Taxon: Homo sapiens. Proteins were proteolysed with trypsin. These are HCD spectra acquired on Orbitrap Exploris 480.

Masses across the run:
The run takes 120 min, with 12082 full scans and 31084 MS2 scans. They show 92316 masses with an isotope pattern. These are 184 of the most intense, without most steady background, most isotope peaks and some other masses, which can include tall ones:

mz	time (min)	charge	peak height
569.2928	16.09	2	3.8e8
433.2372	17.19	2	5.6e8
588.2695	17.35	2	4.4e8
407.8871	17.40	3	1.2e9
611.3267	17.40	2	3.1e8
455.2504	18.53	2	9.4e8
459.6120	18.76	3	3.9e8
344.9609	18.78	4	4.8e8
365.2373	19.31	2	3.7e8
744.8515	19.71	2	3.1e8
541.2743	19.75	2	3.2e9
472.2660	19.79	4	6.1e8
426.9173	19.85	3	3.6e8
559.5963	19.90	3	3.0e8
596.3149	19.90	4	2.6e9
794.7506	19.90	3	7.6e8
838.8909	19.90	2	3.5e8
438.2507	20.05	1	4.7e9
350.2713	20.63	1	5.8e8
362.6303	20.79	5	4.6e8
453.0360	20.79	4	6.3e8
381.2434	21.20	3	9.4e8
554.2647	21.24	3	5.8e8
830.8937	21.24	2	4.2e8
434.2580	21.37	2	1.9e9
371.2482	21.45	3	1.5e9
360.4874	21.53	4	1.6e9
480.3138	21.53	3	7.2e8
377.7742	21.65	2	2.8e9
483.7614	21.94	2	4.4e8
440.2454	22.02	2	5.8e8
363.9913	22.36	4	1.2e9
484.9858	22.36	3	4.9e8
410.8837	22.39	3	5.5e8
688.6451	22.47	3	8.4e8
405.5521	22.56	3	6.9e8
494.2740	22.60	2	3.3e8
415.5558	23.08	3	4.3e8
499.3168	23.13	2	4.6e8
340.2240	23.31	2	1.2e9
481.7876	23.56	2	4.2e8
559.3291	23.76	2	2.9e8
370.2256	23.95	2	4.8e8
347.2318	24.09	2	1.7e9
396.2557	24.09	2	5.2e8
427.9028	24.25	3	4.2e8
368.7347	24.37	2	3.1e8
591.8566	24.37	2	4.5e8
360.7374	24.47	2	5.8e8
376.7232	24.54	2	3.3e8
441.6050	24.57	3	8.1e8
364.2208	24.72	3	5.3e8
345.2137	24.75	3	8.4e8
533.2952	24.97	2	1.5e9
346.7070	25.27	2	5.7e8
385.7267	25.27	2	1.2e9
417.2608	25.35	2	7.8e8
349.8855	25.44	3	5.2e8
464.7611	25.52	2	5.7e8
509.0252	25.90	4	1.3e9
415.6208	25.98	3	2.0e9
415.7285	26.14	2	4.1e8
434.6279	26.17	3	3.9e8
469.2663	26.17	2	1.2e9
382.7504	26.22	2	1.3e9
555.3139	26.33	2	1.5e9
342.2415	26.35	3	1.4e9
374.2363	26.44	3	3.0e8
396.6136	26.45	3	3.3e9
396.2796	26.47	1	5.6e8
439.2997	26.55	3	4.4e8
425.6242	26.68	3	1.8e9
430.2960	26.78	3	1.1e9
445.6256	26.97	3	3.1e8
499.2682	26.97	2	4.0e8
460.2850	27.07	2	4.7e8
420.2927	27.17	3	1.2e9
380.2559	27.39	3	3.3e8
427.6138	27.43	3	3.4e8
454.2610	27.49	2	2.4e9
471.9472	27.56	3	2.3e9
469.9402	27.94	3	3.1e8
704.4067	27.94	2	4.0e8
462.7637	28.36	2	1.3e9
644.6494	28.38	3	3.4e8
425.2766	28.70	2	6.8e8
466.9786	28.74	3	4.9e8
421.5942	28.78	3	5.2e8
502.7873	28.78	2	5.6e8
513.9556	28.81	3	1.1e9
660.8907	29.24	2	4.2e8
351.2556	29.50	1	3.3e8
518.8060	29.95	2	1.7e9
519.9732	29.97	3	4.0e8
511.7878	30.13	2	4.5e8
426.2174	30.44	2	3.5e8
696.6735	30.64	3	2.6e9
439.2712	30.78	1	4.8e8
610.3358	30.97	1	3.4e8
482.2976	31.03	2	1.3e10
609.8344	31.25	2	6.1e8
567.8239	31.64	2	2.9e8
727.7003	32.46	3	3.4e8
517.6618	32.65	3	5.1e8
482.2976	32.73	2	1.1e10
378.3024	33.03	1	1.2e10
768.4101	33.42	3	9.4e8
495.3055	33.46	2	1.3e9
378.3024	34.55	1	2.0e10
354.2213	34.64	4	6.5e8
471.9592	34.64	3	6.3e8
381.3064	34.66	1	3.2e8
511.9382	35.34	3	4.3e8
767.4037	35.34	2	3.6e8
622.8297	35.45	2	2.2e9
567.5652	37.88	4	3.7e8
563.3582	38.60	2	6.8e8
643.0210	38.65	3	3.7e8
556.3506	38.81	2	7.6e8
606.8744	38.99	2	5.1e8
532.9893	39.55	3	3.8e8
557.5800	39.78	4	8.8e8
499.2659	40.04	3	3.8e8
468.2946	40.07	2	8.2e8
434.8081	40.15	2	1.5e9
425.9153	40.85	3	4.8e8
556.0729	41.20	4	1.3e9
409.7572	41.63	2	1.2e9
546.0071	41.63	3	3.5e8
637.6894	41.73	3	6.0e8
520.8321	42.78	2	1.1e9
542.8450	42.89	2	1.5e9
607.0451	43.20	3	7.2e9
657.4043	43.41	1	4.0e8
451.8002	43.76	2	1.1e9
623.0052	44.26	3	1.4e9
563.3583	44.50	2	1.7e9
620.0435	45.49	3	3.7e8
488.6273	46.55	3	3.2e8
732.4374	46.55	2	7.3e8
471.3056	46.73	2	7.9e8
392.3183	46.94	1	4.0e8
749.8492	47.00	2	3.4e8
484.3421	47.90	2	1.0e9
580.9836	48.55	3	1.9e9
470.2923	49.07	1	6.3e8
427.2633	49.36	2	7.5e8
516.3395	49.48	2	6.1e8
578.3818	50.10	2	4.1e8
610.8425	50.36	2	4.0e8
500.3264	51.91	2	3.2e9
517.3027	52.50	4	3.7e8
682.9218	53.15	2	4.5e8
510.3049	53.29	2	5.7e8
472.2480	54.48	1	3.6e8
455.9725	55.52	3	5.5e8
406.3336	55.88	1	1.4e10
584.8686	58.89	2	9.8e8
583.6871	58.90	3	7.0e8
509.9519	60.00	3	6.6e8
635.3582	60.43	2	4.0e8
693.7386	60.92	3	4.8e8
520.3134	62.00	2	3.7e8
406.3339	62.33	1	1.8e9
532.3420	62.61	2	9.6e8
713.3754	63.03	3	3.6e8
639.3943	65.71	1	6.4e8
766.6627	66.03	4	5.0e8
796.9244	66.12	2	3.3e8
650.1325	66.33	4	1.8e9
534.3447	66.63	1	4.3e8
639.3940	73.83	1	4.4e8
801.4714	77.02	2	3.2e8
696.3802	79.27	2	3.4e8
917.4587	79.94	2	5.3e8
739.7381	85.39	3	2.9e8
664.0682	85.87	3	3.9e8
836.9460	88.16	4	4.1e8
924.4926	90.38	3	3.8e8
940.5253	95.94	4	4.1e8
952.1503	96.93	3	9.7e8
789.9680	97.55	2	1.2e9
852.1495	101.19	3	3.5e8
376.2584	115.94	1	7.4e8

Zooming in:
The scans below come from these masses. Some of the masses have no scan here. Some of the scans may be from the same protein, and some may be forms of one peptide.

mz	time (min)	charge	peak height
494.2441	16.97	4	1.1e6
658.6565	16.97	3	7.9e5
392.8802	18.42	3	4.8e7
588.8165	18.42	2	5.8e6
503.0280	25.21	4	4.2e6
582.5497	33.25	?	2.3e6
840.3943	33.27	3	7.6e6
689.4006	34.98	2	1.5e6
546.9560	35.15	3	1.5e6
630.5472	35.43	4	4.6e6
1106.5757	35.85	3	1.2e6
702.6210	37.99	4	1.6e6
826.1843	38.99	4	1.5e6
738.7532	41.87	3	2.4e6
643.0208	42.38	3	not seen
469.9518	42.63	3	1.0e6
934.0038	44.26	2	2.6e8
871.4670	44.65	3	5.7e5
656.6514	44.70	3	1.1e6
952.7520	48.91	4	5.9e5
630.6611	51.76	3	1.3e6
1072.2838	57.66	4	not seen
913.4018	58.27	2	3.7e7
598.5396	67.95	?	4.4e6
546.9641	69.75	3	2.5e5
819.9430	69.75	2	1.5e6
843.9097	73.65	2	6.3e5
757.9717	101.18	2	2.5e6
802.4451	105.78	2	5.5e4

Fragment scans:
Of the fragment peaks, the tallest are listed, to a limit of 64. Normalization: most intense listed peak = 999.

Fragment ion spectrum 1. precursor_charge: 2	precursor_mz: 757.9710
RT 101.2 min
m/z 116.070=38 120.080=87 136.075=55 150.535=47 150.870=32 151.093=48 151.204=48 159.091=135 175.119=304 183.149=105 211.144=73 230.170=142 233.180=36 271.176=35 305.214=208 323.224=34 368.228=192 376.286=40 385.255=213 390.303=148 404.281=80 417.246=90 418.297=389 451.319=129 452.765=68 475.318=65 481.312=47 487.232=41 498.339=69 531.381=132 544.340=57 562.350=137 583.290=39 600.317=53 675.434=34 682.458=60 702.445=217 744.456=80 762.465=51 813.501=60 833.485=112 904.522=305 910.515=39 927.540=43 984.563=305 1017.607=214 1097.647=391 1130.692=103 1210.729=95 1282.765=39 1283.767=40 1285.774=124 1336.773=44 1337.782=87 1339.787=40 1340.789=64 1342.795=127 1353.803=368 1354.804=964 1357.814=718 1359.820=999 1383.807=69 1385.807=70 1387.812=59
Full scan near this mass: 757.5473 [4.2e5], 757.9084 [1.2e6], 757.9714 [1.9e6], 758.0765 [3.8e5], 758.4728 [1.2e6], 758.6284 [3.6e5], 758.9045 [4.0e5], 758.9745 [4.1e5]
Ion assignments:
- 175.119: y1
- 271.176: y2-NH3
- 305.214: whole tag
- 368.228: y3-NH3
- 385.255: y3
- 390.303: a1
- 418.297: b1
- 481.312: y4-NH3
- 498.339: y4
- 531.381: b2
- 682.458: y6
- 702.445: b4
- 813.501: y7
- 833.485: b5
- 904.522: b6
- 910.515: y8-NH3
- 927.540: y8
- 984.563: y9
- 1017.607: b7
- 1097.647: y10
- 1130.692: b8
Best match: (+304.21)-LIGNMALLPIR
Certainty: firm

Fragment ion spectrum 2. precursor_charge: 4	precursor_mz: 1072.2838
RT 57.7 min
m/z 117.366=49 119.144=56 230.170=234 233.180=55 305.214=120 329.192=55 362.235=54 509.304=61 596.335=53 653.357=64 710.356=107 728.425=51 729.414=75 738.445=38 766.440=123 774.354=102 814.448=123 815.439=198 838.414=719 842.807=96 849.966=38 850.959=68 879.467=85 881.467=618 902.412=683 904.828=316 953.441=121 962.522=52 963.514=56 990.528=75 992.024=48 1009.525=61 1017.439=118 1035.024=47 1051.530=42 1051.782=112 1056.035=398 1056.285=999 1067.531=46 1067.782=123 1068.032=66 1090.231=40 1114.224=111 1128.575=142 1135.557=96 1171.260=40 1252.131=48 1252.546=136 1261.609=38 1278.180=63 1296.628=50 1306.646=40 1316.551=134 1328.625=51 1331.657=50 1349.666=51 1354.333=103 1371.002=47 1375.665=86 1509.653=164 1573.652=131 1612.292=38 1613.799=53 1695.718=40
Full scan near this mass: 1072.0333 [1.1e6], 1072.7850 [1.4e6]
Ion assignments: none made
Best match: not identified

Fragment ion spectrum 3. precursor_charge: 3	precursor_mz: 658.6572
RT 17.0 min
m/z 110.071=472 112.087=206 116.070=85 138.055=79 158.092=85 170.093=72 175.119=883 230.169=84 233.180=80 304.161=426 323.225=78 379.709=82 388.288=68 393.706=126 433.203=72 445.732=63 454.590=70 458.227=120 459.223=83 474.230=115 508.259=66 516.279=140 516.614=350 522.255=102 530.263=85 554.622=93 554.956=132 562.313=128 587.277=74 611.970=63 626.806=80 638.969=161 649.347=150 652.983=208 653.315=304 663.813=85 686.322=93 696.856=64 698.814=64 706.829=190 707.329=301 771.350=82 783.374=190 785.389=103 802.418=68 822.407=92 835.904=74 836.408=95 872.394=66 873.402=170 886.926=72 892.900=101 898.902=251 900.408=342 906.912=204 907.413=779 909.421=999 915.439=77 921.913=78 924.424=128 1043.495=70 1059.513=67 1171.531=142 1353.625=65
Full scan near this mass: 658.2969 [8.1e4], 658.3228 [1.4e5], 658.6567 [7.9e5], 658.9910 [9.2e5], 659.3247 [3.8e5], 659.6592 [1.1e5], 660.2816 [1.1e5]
Ion assignments:
- 110.071: imm(H)
- 112.087: imm(R-NH3)
- 158.092: y1-NH3
- 175.119: y1
- 304.161: y2
- 393.706: b4 2+
- 433.203: y3
- 458.227: b5 2+
- 522.255: b6 2+
- 530.263: y8 2+
- 562.313: b2
- 649.347: b3
- 652.983: precursor-NH3 3+
- 653.315: precursor-NH3 3+ isotope
- 686.322: y5-NH3
- 706.829: y11 2+
- 707.329: y11 2+ isotope
- 771.350: y12 2+
- 785.389: y6-NH3
- 802.418: y6
- 835.904: b11 2+
- 836.408: b11 2+ isotope
- 915.439: b5
- 1043.495: b6
- 1059.513: y8
- 1171.531: y9-NH3
Best match: (+304.21)-QESHEQEVNREER
Certainty: firm

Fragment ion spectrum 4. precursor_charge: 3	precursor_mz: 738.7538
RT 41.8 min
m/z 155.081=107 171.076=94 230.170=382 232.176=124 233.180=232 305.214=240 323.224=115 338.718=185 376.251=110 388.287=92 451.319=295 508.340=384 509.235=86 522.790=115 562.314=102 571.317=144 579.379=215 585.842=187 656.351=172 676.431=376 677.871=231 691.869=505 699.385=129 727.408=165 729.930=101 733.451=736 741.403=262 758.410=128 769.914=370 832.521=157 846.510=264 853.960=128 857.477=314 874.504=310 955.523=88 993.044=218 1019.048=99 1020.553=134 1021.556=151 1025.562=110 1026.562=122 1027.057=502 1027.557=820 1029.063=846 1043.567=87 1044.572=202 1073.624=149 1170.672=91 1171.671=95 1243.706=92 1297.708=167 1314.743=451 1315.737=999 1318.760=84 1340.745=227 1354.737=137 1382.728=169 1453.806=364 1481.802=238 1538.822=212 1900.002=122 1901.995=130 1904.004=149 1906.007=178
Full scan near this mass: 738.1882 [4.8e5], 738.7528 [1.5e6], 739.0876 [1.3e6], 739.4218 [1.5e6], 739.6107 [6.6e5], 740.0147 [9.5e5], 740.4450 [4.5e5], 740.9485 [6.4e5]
Ion assignments:
- 155.081: int. GP
- 171.076: int. P(+15.99)G
- 305.214: whole tag
- 338.718: y4 2+
- 376.251: b1
- 451.319: y1
- 508.340: y2
- 509.235: int. P(+15.99)GPP(+15.99)GA
- 522.790: b8 2+
- 562.314: b3
- 571.317: b9 2+
- 579.379: y3
- 585.842: y10 2+
- 656.351: b11 2+
- 676.431: y4
- 691.869: b12 2+
- 733.451: y5
- 741.403: b13 2+
- 758.410: b5-NH3
- 769.914: b14 2+
- 832.521: y6
- 846.510: a6
- 853.960: b16 2+
- 857.477: b6-NH3
- 874.504: b6
- 1026.562: b8-H2O
- 1044.572: b8
- 1073.624: y9
- 1170.672: y10
- 1171.671: y10 isotope
- 1340.745: y12
- 1354.737: a12
- 1382.728: b12
- 1453.806: a13
- 1481.802: b13
- 1538.822: b14
Best match: (+304.21)-AGERGVP(+15.99)GPP(+15.99)GAVGPAGK(+304.21)
Certainty: fair

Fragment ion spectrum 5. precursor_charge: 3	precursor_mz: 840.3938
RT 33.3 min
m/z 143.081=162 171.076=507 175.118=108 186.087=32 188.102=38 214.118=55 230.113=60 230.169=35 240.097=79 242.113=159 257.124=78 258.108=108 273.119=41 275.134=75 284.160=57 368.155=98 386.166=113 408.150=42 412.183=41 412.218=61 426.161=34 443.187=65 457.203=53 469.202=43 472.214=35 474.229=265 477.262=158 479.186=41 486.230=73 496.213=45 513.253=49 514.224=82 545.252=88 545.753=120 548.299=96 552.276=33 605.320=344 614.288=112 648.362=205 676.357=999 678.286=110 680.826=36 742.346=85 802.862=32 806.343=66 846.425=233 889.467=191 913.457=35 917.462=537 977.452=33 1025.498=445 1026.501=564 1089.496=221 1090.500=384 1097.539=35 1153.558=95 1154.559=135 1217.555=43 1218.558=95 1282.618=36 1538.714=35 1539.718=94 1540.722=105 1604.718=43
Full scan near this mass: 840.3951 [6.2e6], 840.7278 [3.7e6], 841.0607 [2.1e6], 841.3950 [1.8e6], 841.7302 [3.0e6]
Ion assignments:
- 175.118: y1
- 240.097: int. P(+15.99)GS-H2O
- 242.113: int. GAP(+15.99)
- 257.124: int. QGA
- 258.108: int. P(+15.99)GS
- 273.119: int. GSQ
- 284.160: int. P(+15.99)GL
- 386.166: int. P(+15.99)GSQ
- 412.183: int. P(+15.99)GAP(+15.99)G
- 412.218: int. P(+15.99)GLQ
- 443.187: int. P(+15.99)GSQG
- 457.203: y4-NH3
- 474.229: y4
- 477.262: b2
- 513.253: y10-CH4SO 2+
- 514.224: int. P(+15.99)GSQGA
- 545.252: y10 2+
- 548.299: b3
- 605.320: b4
- 614.288: y6-CH4SO
- 648.362: a5
- 676.357: b5
- 678.286: y6
- 742.346: y7-CH4SO
- 806.343: y7
- 846.425: b7
- 889.467: a8
- 917.462: b8
- 1025.498: y10-CH4SO
- 1026.501: y10-CH4SO isotope
- 1089.496: y10
- 1153.558: y12-CH4SO
- 1154.559: y12-CH4SO isotope
- 1217.555: y12
- 1538.714: y16-CH4SO
Best match: (+304.21)-GDAGAP(+15.99)GAP(+15.99)GSQGAP(+15.99)GLQGM(+15.99)P(+15.99)GER
Certainty: fair

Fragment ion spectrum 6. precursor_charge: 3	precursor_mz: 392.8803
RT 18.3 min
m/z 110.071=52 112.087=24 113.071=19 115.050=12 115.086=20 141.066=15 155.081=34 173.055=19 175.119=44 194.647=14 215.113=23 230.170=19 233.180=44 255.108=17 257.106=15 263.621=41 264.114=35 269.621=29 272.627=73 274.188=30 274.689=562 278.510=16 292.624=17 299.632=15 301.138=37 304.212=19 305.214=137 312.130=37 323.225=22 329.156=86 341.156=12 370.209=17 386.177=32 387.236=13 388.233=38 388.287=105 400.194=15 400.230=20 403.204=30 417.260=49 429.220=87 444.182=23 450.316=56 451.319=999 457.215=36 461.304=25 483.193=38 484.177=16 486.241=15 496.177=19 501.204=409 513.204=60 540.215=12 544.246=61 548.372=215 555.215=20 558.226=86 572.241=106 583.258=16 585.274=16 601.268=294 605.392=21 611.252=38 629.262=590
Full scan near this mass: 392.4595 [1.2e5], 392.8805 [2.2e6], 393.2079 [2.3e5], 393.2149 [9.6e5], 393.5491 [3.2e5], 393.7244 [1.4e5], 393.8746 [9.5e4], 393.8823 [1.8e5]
Ion assignments:
- 112.087: imm(R-NH3)
- 155.081: int. GP
- 173.055: b2
- 274.689: y2 2+
- 305.214: whole tag
- 312.130: b3-NH3
- 329.156: b3
- 386.177: b4
- 400.194: int. RGDA
- 444.182: int. DRGD
- 451.319: y1
- 483.193: b5-H2O
- 484.177: b5-NH3
- 501.204: b5
- 544.246: a6
- 548.372: y2
- 555.215: b6-NH3
- 572.241: b6
- 601.268: a7
- 605.392: y3
- 611.252: b7-H2O
- 629.262: b7
Best match: GDRGDAGPK(+304.21)
Certainty: firm

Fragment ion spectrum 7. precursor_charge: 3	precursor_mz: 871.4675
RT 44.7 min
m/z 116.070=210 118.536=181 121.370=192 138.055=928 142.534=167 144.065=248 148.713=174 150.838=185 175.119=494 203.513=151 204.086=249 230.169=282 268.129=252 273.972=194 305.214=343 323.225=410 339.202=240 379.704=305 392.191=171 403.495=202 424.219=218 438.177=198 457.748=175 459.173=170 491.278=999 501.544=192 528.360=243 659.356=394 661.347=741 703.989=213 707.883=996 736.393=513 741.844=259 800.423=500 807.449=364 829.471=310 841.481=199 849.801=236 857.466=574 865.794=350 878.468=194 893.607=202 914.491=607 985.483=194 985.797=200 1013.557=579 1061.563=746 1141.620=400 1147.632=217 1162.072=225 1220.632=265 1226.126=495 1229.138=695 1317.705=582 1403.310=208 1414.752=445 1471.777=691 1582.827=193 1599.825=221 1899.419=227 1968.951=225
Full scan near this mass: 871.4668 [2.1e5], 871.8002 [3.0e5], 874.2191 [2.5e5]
Ion assignments:
- 175.119: y1
- 268.129: int. P(+15.99)GP
- 305.214: whole tag
- 424.219: int. P(+15.99)GPVG
- 491.278: b2
- 659.356: y10 2+
- 661.347: b4
- 707.883: y11 2+
- 736.393: y12 2+
- 800.423: y13 2+
- 829.471: a6
- 857.466: b6
- 865.794: precursor-NH3 3+
- 878.468: y15 2+
- 914.491: b7
- 1013.557: b8
- 1061.563: y19 2+
- 1141.620: b9
- 1147.632: y8
- 1317.705: y10
- 1414.752: y11
- 1471.777: y12
- 1599.825: y13
Best match: (+304.21)-GEP(+15.99)GPVGVQGPP(+15.99)GPAGEEGK(+304.21)R
Certainty: fair

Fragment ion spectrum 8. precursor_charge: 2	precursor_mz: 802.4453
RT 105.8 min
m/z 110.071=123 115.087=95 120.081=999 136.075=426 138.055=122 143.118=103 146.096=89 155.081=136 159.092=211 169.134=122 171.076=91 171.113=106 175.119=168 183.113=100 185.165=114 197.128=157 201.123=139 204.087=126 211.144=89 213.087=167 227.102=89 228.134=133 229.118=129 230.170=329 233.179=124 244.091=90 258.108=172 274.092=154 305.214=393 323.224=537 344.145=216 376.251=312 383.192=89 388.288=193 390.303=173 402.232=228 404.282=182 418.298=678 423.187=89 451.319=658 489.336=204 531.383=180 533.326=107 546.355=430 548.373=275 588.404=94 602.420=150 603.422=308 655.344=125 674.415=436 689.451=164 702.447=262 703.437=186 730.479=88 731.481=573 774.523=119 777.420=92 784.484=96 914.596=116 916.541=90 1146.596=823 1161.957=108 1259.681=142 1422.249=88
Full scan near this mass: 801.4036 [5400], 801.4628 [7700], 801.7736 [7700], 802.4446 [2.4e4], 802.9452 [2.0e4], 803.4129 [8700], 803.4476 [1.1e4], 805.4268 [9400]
Ion assignments: none made
Best match: no peptide assigned

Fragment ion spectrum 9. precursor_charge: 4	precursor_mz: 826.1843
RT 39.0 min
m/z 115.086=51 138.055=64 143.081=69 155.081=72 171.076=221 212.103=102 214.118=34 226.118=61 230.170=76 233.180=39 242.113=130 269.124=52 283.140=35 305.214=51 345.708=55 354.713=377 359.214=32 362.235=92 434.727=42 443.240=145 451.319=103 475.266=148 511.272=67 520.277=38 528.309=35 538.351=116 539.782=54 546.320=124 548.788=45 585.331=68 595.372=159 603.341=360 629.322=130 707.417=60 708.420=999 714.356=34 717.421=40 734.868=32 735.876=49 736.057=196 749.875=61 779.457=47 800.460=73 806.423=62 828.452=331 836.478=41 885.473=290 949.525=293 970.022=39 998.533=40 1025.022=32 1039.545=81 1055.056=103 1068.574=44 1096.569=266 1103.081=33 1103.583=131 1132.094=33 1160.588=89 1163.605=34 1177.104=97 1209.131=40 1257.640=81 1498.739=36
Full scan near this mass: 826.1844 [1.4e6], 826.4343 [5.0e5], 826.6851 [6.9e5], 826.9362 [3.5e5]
Ion assignments:
- 143.081: int. P(+15.99)G-CO
- 155.081: int. GP
- 171.076: int. P(+15.99)G
- 212.103: int. GPG
- 226.118: int. PQ
- 242.113: int. PSG
- 269.124: int. GPGG
- 283.140: int. GPQ
- 305.214: whole tag
- 345.708: y4-H2O 2+
- 354.713: y4 2+
- 362.235: b1
- 451.319: y1
- 475.266: y7 2+
- 528.309: b3-H2O
- 538.351: y2
- 539.782: y8 2+
- 546.320: b3
- 585.331: b4-H2O
- 595.372: y3
- 603.341: b4
- 708.420: y4
- 717.421: int. P(+15.99)K(+304.21)GN
- 735.876: y26 4+
- 736.057: y17 3+
- 779.457: y5
- 800.460: a6
- 806.423: y20 3+
- 828.452: b6
- 836.478: y6
- 885.473: b7
- 949.525: y7
- 970.022: y14 2+
- 998.533: y15 2+
- 1039.545: b9
- 1055.056: y16 2+
- 1068.574: a10
- 1096.569: b10
- 1103.583: y17 2+
- 1132.094: y18 2+
- 1177.104: b20 2+
- 1209.131: y20 2+
Best match: (+304.21)-GPSGPQGPGGPP(+15.99)GP(+15.99)K(+304.21)GNSGEP(+15.99)GAP(+15.99)GSK(+304.21)
Certainty: fair

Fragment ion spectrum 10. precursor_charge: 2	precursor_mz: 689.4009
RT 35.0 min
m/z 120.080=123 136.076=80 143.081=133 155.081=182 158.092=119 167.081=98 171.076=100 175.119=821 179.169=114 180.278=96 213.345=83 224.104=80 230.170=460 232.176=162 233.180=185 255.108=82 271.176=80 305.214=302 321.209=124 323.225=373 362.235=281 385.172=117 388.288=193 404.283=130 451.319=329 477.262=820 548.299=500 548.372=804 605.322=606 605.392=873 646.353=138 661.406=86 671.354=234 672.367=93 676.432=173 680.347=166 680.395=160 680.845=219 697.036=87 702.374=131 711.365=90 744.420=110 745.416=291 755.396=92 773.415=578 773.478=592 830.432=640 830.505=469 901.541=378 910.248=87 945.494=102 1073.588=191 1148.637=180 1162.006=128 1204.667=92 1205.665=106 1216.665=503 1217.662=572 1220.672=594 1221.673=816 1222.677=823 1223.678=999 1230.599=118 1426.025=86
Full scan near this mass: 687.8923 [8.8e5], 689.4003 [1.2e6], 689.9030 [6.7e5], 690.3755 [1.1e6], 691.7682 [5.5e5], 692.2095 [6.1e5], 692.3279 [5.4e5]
Ion assignments:
- 305.214: whole tag
- 362.235: b1
- 451.319: y1
- 477.262: b2
- 548.299: b3
- 548.372: y2
- 605.322: b4
- 605.392: y3
- 676.432: y4
- 680.395: precursor-H2O 2+
- 702.374: b5
- 745.416: a6
- 755.396: b6-H2O
- 773.415: b6
- 773.478: y5
- 830.432: b7
- 830.505: y6
- 901.541: y7
Best match: (+304.21)-GDAGPAGPK(+304.21)
Certainty: firm

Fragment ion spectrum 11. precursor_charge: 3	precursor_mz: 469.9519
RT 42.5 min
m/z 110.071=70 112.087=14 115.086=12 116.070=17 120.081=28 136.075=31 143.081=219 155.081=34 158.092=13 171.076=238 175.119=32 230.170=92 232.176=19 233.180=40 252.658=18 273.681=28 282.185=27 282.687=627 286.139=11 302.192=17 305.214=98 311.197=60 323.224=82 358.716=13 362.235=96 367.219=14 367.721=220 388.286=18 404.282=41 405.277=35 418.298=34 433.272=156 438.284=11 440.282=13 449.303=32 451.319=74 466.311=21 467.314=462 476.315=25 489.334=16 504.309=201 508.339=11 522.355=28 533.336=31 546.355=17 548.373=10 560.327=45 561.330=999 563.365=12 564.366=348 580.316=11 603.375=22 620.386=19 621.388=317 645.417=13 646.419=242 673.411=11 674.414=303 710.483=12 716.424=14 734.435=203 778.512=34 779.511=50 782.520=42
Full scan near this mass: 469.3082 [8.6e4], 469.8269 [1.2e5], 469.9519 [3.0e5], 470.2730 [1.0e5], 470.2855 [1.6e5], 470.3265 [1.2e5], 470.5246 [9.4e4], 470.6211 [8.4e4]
Ion assignments:
- 115.086: int. AA-CO
- 143.081: int. AA
- 171.076: int. P(+15.99)G
- 282.687: y2 2+
- 305.214: whole tag
- 311.197: y3 2+
- 362.235: b1
- 367.721: y4 2+
- 405.277: a2
- 433.272: b2
- 451.319: y1
- 476.315: a3
- 504.309: b3
- 533.336: a4
- 546.355: y2-H2O
- 561.330: b4
- 564.366: y2
- 603.375: y3-H2O
- 621.388: y3
- 646.419: a5
- 674.414: b5
- 716.424: y4-H2O
- 734.435: y4
Best match: (+304.21)-GAAGLP(+15.99)GP(+15.99)K(+304.21)
Certainty: good

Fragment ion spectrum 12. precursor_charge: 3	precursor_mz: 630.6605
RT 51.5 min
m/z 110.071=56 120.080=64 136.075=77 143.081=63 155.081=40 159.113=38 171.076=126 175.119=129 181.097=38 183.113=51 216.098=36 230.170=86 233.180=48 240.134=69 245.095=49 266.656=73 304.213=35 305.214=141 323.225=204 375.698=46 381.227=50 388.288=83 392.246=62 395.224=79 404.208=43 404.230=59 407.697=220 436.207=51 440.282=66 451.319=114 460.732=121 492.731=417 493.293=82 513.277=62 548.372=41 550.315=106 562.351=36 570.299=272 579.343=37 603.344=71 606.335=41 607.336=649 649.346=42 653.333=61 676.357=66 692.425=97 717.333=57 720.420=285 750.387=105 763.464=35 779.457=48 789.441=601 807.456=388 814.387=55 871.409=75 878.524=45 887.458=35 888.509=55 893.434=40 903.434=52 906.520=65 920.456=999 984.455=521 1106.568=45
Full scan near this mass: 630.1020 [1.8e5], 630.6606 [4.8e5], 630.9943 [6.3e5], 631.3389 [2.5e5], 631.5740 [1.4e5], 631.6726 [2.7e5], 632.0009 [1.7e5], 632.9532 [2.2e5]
Ion assignments:
- 143.081: int. P(+15.99)G-CO
- 155.081: int. GP
- 171.076: int. P(+15.99)G
- 175.119: y1
- 216.098: int. TGG
- 245.095: int. PM(+15.99)
- 305.214: whole tag
- 375.698: y8-CH4SO 2+
- 392.246: b1
- 404.208: y9-CH4SO 2+
- 407.697: y8 2+
- 436.207: y9 2+
- 460.732: y10-CH4SO 2+
- 492.731: y10 2+
- 493.293: b2
- 513.277: y5
- 550.315: b3
- 570.299: y6
- 579.343: a4
- 607.336: b4
- 653.333: y7-CH4SO
- 692.425: a5
- 717.333: y7
- 720.420: b5
- 750.387: y8-CH4SO
- 779.457: a6
- 789.441: b6-H2O
- 807.456: b6
- 814.387: y8
- 871.409: y9
- 878.524: a7
- 888.509: b7-H2O
- 906.520: b7
- 920.456: y10-CH4SO
- 984.455: y10
Best match: (+304.21)-STGGISVP(+15.99)GPM(+15.99)GPSGPR
Certainty: good

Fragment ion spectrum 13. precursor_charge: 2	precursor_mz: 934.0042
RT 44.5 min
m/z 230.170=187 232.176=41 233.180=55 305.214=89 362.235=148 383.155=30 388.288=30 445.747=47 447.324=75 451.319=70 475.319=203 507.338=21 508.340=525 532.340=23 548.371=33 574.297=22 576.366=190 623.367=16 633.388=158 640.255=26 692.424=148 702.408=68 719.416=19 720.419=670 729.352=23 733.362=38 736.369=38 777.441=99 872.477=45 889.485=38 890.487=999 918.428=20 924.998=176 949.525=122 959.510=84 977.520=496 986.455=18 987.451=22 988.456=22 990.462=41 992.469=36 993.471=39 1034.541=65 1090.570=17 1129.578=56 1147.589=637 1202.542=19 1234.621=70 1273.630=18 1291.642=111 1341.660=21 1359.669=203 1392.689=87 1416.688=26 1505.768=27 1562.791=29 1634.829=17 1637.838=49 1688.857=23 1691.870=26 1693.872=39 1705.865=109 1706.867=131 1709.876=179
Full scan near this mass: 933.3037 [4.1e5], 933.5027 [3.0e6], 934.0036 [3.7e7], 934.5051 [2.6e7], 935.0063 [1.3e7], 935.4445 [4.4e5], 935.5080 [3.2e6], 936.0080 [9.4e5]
Ion assignments:
- 305.214: whole tag
- 362.235: b1
- 383.155: int. P(+15.99)GPD
- 447.324: a2
- 451.319: y1
- 475.319: b2
- 508.340: y2
- 548.371: a3
- 574.297: y9 2+
- 576.366: b3
- 623.367: y3
- 633.388: b4
- 692.424: a5
- 702.408: b5-H2O
- 720.419: b5
- 777.441: y5
- 872.477: b7-H2O
- 890.487: b7
- 924.998: precursor-H2O 2+
- 949.525: a8
- 959.510: b8-H2O
- 977.520: b8
- 1034.541: y8
- 1090.570: b9
- 1129.578: b10-H2O
- 1147.589: b10
- 1234.621: y10
- 1273.630: y11-H2O
- 1291.642: y11
- 1341.660: b12-H2O
- 1359.669: b12
- 1392.689: y12
- 1416.688: b13
- 1505.768: y13
Best match: (+304.21)-GLTGSP(+15.99)GSP(+15.99)GPDGK(+304.21)
Certainty: tentative

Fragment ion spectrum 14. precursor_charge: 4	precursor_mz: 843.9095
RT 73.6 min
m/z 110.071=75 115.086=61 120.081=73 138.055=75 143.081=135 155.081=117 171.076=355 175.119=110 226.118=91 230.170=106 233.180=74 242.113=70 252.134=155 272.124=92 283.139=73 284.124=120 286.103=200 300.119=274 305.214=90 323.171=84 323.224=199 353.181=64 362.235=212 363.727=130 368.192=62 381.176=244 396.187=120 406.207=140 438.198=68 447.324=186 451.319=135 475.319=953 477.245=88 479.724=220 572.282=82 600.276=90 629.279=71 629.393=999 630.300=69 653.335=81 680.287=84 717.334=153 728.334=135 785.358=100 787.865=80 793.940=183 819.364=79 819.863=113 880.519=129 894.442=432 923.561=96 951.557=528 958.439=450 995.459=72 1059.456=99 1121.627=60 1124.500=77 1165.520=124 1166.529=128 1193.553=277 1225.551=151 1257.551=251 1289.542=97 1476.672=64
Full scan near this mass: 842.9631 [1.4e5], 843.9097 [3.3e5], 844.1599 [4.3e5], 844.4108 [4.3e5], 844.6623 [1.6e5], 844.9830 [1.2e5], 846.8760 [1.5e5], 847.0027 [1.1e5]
Ion assignments:
- 120.081: imm(F)
- 143.081: int. P(+15.99)G-CO
- 155.081: int. PG
- 171.076: int. P(+15.99)G
- 175.119: y1
- 226.118: int. PQ
- 242.113: int. GAP(+15.99)
- 252.134: int. PGP
- 283.139: int. GPQ
- 284.124: int. PGE
- 300.119: int. GEP(+15.99)
- 305.214: whole tag
- 323.171: int. PPGA
- 362.235: b1
- 381.176: int. PPGE
- 396.187: int. P(+15.99)GPQ
- 406.207: int. PGPPG
- 447.324: a2
- 475.319: b2
- 477.245: int. PGPPGA
- 479.724: y10 2+
- 600.276: int. P(+15.99)GPQGF
- 629.279: y13 2+
- 629.393: b4
- 630.300: y6
- 653.335: y7-CH4SO
- 717.334: y7
- 819.364: y17 2+
- 819.863: y17 2+ isotope
- 880.519: b7
- 894.442: y10-CH4SO
- 923.561: a8
- 951.557: b8
- 958.439: y10
- 1121.627: b10
- 1193.553: y13-CH4SO
- 1257.551: y13
- 1476.672: y16-CH4SO
Best match: (+304.21)-GLPGPPGAP(+15.99)GPQGFQGPPGEP(+15.99)GEP(+15.99)GASGPM(+15.99)GPR
Certainty: speculative
Close rivals: (+304.21)-GLPGPPGAP(+15.99)GPQGFQGPPGEP(+15.99)GEP(+15.99)GASGP(+15.99)MGPR (speculative)

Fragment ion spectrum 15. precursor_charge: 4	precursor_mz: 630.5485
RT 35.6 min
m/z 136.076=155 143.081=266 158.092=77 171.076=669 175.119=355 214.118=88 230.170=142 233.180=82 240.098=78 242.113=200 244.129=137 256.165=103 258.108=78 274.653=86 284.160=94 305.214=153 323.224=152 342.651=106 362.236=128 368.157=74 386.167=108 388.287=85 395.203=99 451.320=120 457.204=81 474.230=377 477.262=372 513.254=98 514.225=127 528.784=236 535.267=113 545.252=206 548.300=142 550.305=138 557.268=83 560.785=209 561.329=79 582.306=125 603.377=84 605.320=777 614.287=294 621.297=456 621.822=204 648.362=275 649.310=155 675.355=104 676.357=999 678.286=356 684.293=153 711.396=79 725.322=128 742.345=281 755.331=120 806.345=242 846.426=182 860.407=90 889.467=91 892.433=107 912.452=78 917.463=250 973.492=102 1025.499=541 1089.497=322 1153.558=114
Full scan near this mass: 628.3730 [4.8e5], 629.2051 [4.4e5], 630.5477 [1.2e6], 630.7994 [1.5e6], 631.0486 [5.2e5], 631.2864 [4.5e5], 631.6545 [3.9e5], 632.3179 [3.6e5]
Ion assignments:
- 158.092: y1-NH3
- 175.119: y1
- 240.098: int. P(+15.99)GS-H2O
- 242.113: int. GAP(+15.99)
- 258.108: int. P(+15.99)GS
- 284.160: int. P(+15.99)GL
- 305.214: whole tag
- 362.236: b1
- 386.167: int. P(+15.99)GSQ
- 457.204: y4-NH3
- 474.230: y4
- 477.262: b2
- 513.254: y10-CH4SO 2+
- 514.225: int. P(+15.99)GSQGA
- 545.252: y10 2+
- 548.300: b3
- 557.268: y5-CH4SO
- 605.320: b4
- 614.287: y6-CH4SO
- 648.362: a5
- 676.357: b5
- 678.286: y6
- 742.345: y7-CH4SO
- 806.345: y7
- 846.426: b7
- 889.467: a8
- 912.452: y9-CH4SO
- 917.463: b8
- 1025.499: y10-CH4SO
- 1089.497: y10
- 1153.558: y12-CH4SO
Best match: (+304.21)-GDAGAP(+15.99)GAP(+15.99)GSQGAP(+15.99)GLQGM(+15.99)P(+15.99)GER
Certainty: fair

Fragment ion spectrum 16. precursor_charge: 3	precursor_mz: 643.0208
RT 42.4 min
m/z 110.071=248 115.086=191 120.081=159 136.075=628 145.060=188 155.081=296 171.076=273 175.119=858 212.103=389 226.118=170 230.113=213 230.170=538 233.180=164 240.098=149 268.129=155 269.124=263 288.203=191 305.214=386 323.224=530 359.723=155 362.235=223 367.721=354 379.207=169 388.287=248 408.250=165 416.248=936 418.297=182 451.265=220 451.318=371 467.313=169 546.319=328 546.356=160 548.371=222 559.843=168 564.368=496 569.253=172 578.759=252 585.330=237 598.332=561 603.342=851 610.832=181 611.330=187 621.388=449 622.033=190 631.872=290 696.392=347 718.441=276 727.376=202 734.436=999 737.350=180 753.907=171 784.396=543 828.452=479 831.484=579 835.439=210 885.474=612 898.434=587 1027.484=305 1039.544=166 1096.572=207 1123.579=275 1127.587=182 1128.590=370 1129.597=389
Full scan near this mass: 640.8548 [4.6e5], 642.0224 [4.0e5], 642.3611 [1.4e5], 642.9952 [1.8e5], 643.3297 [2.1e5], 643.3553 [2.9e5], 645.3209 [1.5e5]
Ion assignments:
- 212.103: int. GPG
- 268.129: int. GPP(+15.99)
- 269.124: int. GPGG
- 305.214: whole tag
- 362.235: b1
- 367.721: y4 2+
- 416.248: y5 2+
- 451.318: y1
- 546.319: b3
- 546.356: y2-H2O
- 564.368: y2
- 585.330: b4-H2O
- 603.342: b4
- 621.388: y3
- 734.436: y4
- 828.452: b6
- 831.484: y5
- 885.474: b7
- 1039.544: b9
- 1096.572: b10
Best match: (+304.21)-GPSGPQGPGGPP(+15.99)GP(+15.99)K(+304.21)
Certainty: fair

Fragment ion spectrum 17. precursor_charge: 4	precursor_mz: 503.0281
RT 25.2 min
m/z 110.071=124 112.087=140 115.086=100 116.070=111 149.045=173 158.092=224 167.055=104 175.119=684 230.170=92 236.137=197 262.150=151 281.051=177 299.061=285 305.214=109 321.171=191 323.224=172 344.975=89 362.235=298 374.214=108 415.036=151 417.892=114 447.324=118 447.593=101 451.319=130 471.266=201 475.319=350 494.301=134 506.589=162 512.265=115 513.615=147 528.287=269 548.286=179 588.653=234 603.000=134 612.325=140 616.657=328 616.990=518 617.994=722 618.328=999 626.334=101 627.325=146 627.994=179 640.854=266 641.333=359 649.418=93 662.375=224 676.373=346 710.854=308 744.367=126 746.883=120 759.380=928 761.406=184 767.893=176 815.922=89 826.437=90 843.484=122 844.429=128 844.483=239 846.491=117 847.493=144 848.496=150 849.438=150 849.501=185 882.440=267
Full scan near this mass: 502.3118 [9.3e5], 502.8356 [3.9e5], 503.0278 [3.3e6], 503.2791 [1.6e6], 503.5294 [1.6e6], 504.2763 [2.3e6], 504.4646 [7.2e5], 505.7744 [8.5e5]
Ion assignments:
- 112.087: imm(R-NH3)
- 158.092: y1-NH3
- 175.119: y1
- 236.137: y5 2+
- 305.214: whole tag
- 321.171: y7 2+
- 362.235: b1
- 374.214: y4
- 417.892: y13 3+
- 447.324: a2
- 471.266: y5
- 475.319: b2
- 512.265: y16 3+
- 513.615: b13 3+
- 528.287: y6
- 548.286: y12 2+
- 588.653: b16 3+
- 626.334: y13 2+
- 640.854: b10-NH3 2+
- 641.333: y7
- 676.373: b11-NH3 2+
- 710.854: y15-NH3 2+
- 759.380: y16-NH3 2+
- 761.406: b13-NH3 2+
- 767.893: y16 2+
- 815.922: y17-NH3 2+
- 882.440: y10
Best match: (+304.21)-GLPGERGRP(+15.99)GAP(+15.99)GPAGAR
Certainty: fair

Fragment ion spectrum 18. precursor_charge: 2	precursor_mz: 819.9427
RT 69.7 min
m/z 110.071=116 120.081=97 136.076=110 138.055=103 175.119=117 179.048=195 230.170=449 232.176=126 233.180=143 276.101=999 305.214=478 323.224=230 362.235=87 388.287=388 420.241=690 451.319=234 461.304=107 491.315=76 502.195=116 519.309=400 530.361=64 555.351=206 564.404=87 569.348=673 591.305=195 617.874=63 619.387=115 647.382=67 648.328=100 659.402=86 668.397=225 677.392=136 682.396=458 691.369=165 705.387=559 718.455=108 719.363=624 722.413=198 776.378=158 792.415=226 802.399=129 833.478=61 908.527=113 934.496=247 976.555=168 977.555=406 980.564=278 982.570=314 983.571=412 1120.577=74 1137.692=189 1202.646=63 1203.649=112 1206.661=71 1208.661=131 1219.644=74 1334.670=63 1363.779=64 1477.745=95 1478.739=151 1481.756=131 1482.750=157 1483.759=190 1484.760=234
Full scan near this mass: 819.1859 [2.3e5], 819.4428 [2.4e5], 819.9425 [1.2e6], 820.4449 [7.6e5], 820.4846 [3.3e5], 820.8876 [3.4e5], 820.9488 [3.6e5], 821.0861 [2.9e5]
Ion assignments:
- 179.048: y1
- 276.101: y2
- 305.214: whole tag
- 420.241: b1
- 491.315: a2
- 502.195: y4
- 519.309: b2
- 569.348: b4 2+
- 617.874: b5 2+
- 659.402: int. K(+304.21)PE
- 677.392: a3
- 682.396: b6 2+
- 705.387: b3
- 718.455: int. VWK(+304.21)
- 722.413: b7-NH3 2+
- 934.496: y5
- 1120.577: y6
- 1137.692: b4
- 1219.644: y7
- 1363.779: b6
Best match: (+304.21)-DVWK(+304.21)PEPC(+57.02)
Certainty: firm

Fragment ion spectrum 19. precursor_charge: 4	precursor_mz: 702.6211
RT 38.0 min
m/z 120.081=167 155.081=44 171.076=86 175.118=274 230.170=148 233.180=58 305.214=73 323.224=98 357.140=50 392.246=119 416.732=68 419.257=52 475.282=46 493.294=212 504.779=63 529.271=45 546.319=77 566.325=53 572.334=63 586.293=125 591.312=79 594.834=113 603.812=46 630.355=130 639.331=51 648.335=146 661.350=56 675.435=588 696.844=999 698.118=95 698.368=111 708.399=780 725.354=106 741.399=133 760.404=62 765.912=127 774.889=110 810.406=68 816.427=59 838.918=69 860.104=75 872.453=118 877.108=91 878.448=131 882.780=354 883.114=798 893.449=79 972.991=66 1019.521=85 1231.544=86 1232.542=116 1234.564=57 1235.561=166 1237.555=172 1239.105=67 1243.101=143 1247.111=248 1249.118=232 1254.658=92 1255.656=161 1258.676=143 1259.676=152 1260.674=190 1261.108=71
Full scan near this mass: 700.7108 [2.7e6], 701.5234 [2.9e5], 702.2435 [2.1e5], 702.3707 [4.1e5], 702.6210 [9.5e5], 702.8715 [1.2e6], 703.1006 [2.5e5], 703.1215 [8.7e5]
Ion assignments:
- 120.081: imm(F)
- 155.081: int. GP
- 171.076: int. GP(+15.99)
- 175.118: y1
- 305.214: whole tag
- 357.140: int. P(+15.99)GAD
- 416.732: b6 2+
- 419.257: b2
- 529.271: y5
- 566.325: y8 2+
- 586.293: y6
- 591.312: y16 3+
- 594.834: y9 2+
- 603.812: b10 2+
- 630.355: y10 2+
- 639.331: b11 2+
- 696.844: b12 2+
- 698.118: precursor-H2O 4+
- 698.368: precursor-NH3 4+
- 708.399: y12 2+
- 725.354: b13 2+
- 741.399: b18 3+
- 760.404: b19 3+
- 765.912: y13 2+
- 774.889: b14 2+
- 810.406: b15 2+
- 816.427: b21 3+
- 838.918: b16 2+
- 872.453: b7-NH3
- 878.448: b23 3+
- 1019.521: b8-NH3
Best match: (+304.21)-GGP(+15.99)GSRGFP(+15.99)GADGVAGP(+15.99)K(+304.21)GPAGER
Certainty: fair

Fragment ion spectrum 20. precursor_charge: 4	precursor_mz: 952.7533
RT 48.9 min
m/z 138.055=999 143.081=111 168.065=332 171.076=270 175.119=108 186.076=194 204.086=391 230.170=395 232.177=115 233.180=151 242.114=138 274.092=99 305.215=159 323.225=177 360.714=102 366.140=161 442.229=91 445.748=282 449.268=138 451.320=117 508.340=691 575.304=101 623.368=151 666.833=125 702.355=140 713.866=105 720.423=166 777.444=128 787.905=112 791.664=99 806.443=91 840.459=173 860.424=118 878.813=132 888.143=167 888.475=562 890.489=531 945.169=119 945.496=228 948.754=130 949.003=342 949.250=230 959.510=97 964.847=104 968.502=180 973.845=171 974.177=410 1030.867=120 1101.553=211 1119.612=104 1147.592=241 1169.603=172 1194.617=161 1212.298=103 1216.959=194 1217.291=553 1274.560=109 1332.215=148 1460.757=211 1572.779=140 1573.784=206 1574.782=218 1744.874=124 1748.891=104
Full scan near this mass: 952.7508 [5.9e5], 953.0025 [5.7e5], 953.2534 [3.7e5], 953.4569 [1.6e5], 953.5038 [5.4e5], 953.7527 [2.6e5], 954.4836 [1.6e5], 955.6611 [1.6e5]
Ion assignments:
- 242.114: int. P(+15.99)GA
- 305.215: whole tag
- 360.714: y4 2+
- 445.748: y6 2+
- 449.268: b2
- 451.320: y1
- 508.340: y2
- 623.368: y3
- 720.423: y4
- 777.444: y5
- 888.475: y23 3+
- 890.489: y6
- 959.510: y7-H2O
- 1147.592: y9
- 1332.215: y23 2+
- 1572.779: b14
- 1573.784: b14 isotope
- 1574.782: b14 2nd isotope
Best match: (+304.21)-GSP(+15.99)GEAGRP(+15.99)GEAGLP(+15.99)GAK(+304.21)GLTGSP(+15.99)GSP(+15.99)GPDGK(+304.21)
Certainty: speculative

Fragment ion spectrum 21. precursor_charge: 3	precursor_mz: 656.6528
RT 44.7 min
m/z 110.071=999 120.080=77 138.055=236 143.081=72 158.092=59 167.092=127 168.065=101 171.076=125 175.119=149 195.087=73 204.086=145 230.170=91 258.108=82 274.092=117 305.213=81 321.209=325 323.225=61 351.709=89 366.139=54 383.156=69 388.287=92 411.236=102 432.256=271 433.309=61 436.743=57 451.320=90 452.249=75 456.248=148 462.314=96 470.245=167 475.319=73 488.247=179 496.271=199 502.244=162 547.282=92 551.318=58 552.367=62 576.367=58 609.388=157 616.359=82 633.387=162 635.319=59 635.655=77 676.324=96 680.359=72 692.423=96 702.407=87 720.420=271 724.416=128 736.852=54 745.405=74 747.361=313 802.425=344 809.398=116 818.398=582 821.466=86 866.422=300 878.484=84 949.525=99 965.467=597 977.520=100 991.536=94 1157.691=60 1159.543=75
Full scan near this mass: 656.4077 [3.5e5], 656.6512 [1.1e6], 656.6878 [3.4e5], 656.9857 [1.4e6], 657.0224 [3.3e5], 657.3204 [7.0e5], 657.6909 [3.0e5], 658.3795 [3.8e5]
Ion assignments:
- 110.071: imm(H)
- 120.080: imm(F)
- 143.081: int. AA
- 158.092: y1-NH3
- 167.092: int. GH-CO
- 175.119: y1
- 195.087: int. GH
- 305.213: whole tag
- 432.256: y4
- 452.249: b1
- 502.244: b6 2+
- 547.282: y5
- 551.318: b2
- 616.359: b3-CH4SO
- 635.319: precursor-CH4SO 3+
- 635.655: precursor-CH4SO 3+ isotope
- 676.324: y6
- 680.359: b3
- 745.405: b4-CH4SO
- 747.361: y7
- 802.425: b5-CH4SO
- 809.398: b4
- 818.398: y8
- 866.422: b5
- 965.467: y9
- 1159.543: y11
Best match: (+304.21)-M(+15.99)VEEGHFAAEDVASR
Certainty: firm

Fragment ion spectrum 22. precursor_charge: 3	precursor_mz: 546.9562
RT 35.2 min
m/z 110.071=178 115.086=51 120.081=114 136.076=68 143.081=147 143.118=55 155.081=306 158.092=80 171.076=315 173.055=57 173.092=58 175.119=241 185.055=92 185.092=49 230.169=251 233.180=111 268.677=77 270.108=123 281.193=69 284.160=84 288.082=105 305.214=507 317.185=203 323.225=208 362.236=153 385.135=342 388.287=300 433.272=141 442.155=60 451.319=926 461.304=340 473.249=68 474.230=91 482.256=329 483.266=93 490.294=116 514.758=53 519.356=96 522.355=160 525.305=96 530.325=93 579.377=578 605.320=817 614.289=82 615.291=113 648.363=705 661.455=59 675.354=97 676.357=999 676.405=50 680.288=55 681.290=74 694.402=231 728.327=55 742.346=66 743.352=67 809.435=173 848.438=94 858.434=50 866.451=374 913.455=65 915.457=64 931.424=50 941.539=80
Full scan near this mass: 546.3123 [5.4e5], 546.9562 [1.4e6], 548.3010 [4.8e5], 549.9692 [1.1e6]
Ion assignments:
- 155.081: int. PG
- 173.055: int. N(+0.98)G
- 270.108: int. PGN(+0.98)
- 288.082: int. GN(+0.98)D
- 305.214: whole tag
- 362.236: b1
- 385.135: int. PGN(+0.98)D
- 433.272: b2
- 442.155: int. PGN(+0.98)DG
- 451.319: y1
- 473.249: y7-H2O 2+
- 482.256: y7 2+
- 522.355: y2
- 579.377: y3
- 605.320: b4
- 648.363: a5
- 676.357: b5
- 694.402: y4
- 809.435: y5
- 848.438: y6-H2O
- 866.451: y6
Best match: (+304.21)-GAN(+0.98)GAPGN(+0.98)DGAK(+304.21)
Certainty: good

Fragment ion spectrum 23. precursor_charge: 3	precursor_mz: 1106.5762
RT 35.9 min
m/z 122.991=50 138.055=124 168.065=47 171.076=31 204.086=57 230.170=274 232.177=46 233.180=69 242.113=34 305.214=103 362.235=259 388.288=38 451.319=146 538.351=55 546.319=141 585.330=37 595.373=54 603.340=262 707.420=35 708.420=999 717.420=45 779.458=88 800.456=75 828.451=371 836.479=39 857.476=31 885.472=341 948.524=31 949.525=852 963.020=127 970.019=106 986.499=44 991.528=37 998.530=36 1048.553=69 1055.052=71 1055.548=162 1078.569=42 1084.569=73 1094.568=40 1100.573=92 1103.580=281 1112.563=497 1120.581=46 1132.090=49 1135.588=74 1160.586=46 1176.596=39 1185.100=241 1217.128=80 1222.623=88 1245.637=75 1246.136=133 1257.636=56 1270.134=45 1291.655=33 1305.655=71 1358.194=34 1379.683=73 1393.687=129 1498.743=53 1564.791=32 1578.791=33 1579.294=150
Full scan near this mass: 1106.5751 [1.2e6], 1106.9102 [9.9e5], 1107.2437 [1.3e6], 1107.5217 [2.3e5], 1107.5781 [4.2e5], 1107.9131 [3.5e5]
Ion assignments:
- 171.076: int. GP(+15.99)
- 242.113: int. PSG
- 305.214: whole tag
- 362.235: b1
- 451.319: y1
- 538.351: y2
- 546.319: b3
- 585.330: b4-H2O
- 595.373: y3
- 603.340: b4
- 708.420: y4
- 717.420: int. P(+15.99)K(+304.21)GN
- 779.458: y5
- 800.456: a6
- 828.451: b6
- 836.479: y6
- 857.476: a7
- 885.472: b7
- 949.525: y7
- 963.020: b15 2+
- 970.019: y14 2+
- 991.528: b16 2+
- 998.530: b8
- 1048.553: b17 2+
- 1055.052: y16 2+
- 1055.548: b9
- 1078.569: y8
- 1084.569: a10
- 1100.573: precursor-H2O 3+
- 1103.580: y17 2+
- 1112.563: b10
- 1120.581: b19 2+
- 1132.090: y18 2+
- 1135.588: y9
- 1176.596: b20-NH3 2+
- 1185.100: b20 2+
- 1217.128: y20 2+
- 1222.623: y10
- 1245.637: y21 2+
- 1246.136: y21 2+ isotope
- 1270.134: b22 2+
- 1305.655: b23 2+
- 1358.194: y23 2+
- 1379.683: b13
- 1393.687: y12
Best match: (+304.21)-GPSGPQGP(+15.99)GGPP(+15.99)GP(+15.99)K(+304.21)GNSGEP(+15.99)GAP(+15.99)GSK(+304.21)
Certainty: fair

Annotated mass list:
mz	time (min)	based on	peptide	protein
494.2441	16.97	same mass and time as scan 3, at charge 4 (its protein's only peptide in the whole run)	(+304.21)-QESHEQEVNREER	APOBR (rests on one peptide)
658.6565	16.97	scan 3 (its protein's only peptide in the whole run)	(+304.21)-QESHEQEVNREER	APOBR (rests on one peptide)
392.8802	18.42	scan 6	GDRGDAGPK(+304.21)	COL1A1
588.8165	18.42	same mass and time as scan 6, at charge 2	GDRGDAGPK(+304.21)	COL1A1
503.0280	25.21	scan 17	(+304.21)-GLPGERGRP(+15.99)GAP(+15.99)GPAGAR (uncertain)	COL1A1, if the peptide is right
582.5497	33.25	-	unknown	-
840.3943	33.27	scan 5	(+304.21)-GDAGAP(+15.99)GAP(+15.99)GSQGAP(+15.99)GLQGM(+15.99)P(+15.99)GER (uncertain)	COL1A1, if the peptide is right
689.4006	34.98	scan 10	(+304.21)-GDAGPAGPK(+304.21)	COL1A1
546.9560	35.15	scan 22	(+304.21)-GAN(+0.98)GAPGN(+0.98)DGAK(+304.21)	COL1A1
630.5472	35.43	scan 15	(+304.21)-GDAGAP(+15.99)GAP(+15.99)GSQGAP(+15.99)GLQGM(+15.99)P(+15.99)GER (uncertain)	COL1A1, if the peptide is right
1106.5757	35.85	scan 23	(+304.21)-GPSGPQGP(+15.99)GGPP(+15.99)GP(+15.99)K(+304.21)GNSGEP(+15.99)GAP(+15.99)GSK(+304.21) (uncertain)	COL1A1, if the peptide is right
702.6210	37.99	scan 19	(+304.21)-GGP(+15.99)GSRGFP(+15.99)GADGVAGP(+15.99)K(+304.21)GPAGER (uncertain)	COL1A1, if the peptide is right
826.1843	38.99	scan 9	(+304.21)-GPSGPQGPGGPP(+15.99)GP(+15.99)K(+304.21)GNSGEP(+15.99)GAP(+15.99)GSK(+304.21) (uncertain)	COL1A1, if the peptide is right
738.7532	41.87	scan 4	(+304.21)-AGERGVP(+15.99)GPP(+15.99)GAVGPAGK(+304.21) (uncertain)	COL1A1, if the peptide is right
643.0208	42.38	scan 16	(+304.21)-GPSGPQGPGGPP(+15.99)GP(+15.99)K(+304.21) (uncertain)	COL1A1, if the peptide is right
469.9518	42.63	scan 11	(+304.21)-GAAGLP(+15.99)GP(+15.99)K(+304.21)	COL1A1
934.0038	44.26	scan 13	(+304.21)-GLTGSP(+15.99)GSP(+15.99)GPDGK(+304.21) (only a guess)	COL1A1, if the peptide is right
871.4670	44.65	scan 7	(+304.21)-GEP(+15.99)GPVGVQGPP(+15.99)GPAGEEGK(+304.21)R (uncertain)	COL1A1, if the peptide is right
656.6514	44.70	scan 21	(+304.21)-M(+15.99)VEEGHFAAEDVASR	SPTA1
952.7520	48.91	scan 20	(+304.21)-GSP(+15.99)GEAGRP(+15.99)GEAGLP(+15.99)GAK(+304.21)GLTGSP(+15.99)GSP(+15.99)GPDGK(+304.21) (only a guess)	COL1A1, if the peptide is right
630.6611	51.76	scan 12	(+304.21)-STGGISVP(+15.99)GPM(+15.99)GPSGPR	COL1A1
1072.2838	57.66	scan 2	unknown	-
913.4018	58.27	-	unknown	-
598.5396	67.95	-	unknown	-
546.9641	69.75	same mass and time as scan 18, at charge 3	(+304.21)-DVWK(+304.21)PEPC(+57.02)	COL1A1 (or a close relative)
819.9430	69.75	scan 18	(+304.21)-DVWK(+304.21)PEPC(+57.02)	COL1A1 (or a close relative)
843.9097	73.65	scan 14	(+304.21)-GLPGPPGAP(+15.99)GPQGFQGPPGEP(+15.99)GEP(+15.99)GASGPM(+15.99)GPR (only a guess)	COL1A1, if the peptide is right
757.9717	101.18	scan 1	(+304.21)-LIGNMALLPIR	ARPC3
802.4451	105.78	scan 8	unknown	-

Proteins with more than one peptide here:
- Scans 6, 10, 11, 12, 18 and 22: 6 peptides of Collagen alpha-1(I) chain (COL1A1, P02452). These scans cover residues 51-58, 171-187, 278-286, 698-709 and 734-751 of its 1464 residues. 1 of the peptides could also come from a close relative. Scans 4, 5, 7, 9, 13, 14, 15, 16, 17, 19, 20 and 23 may belong here too.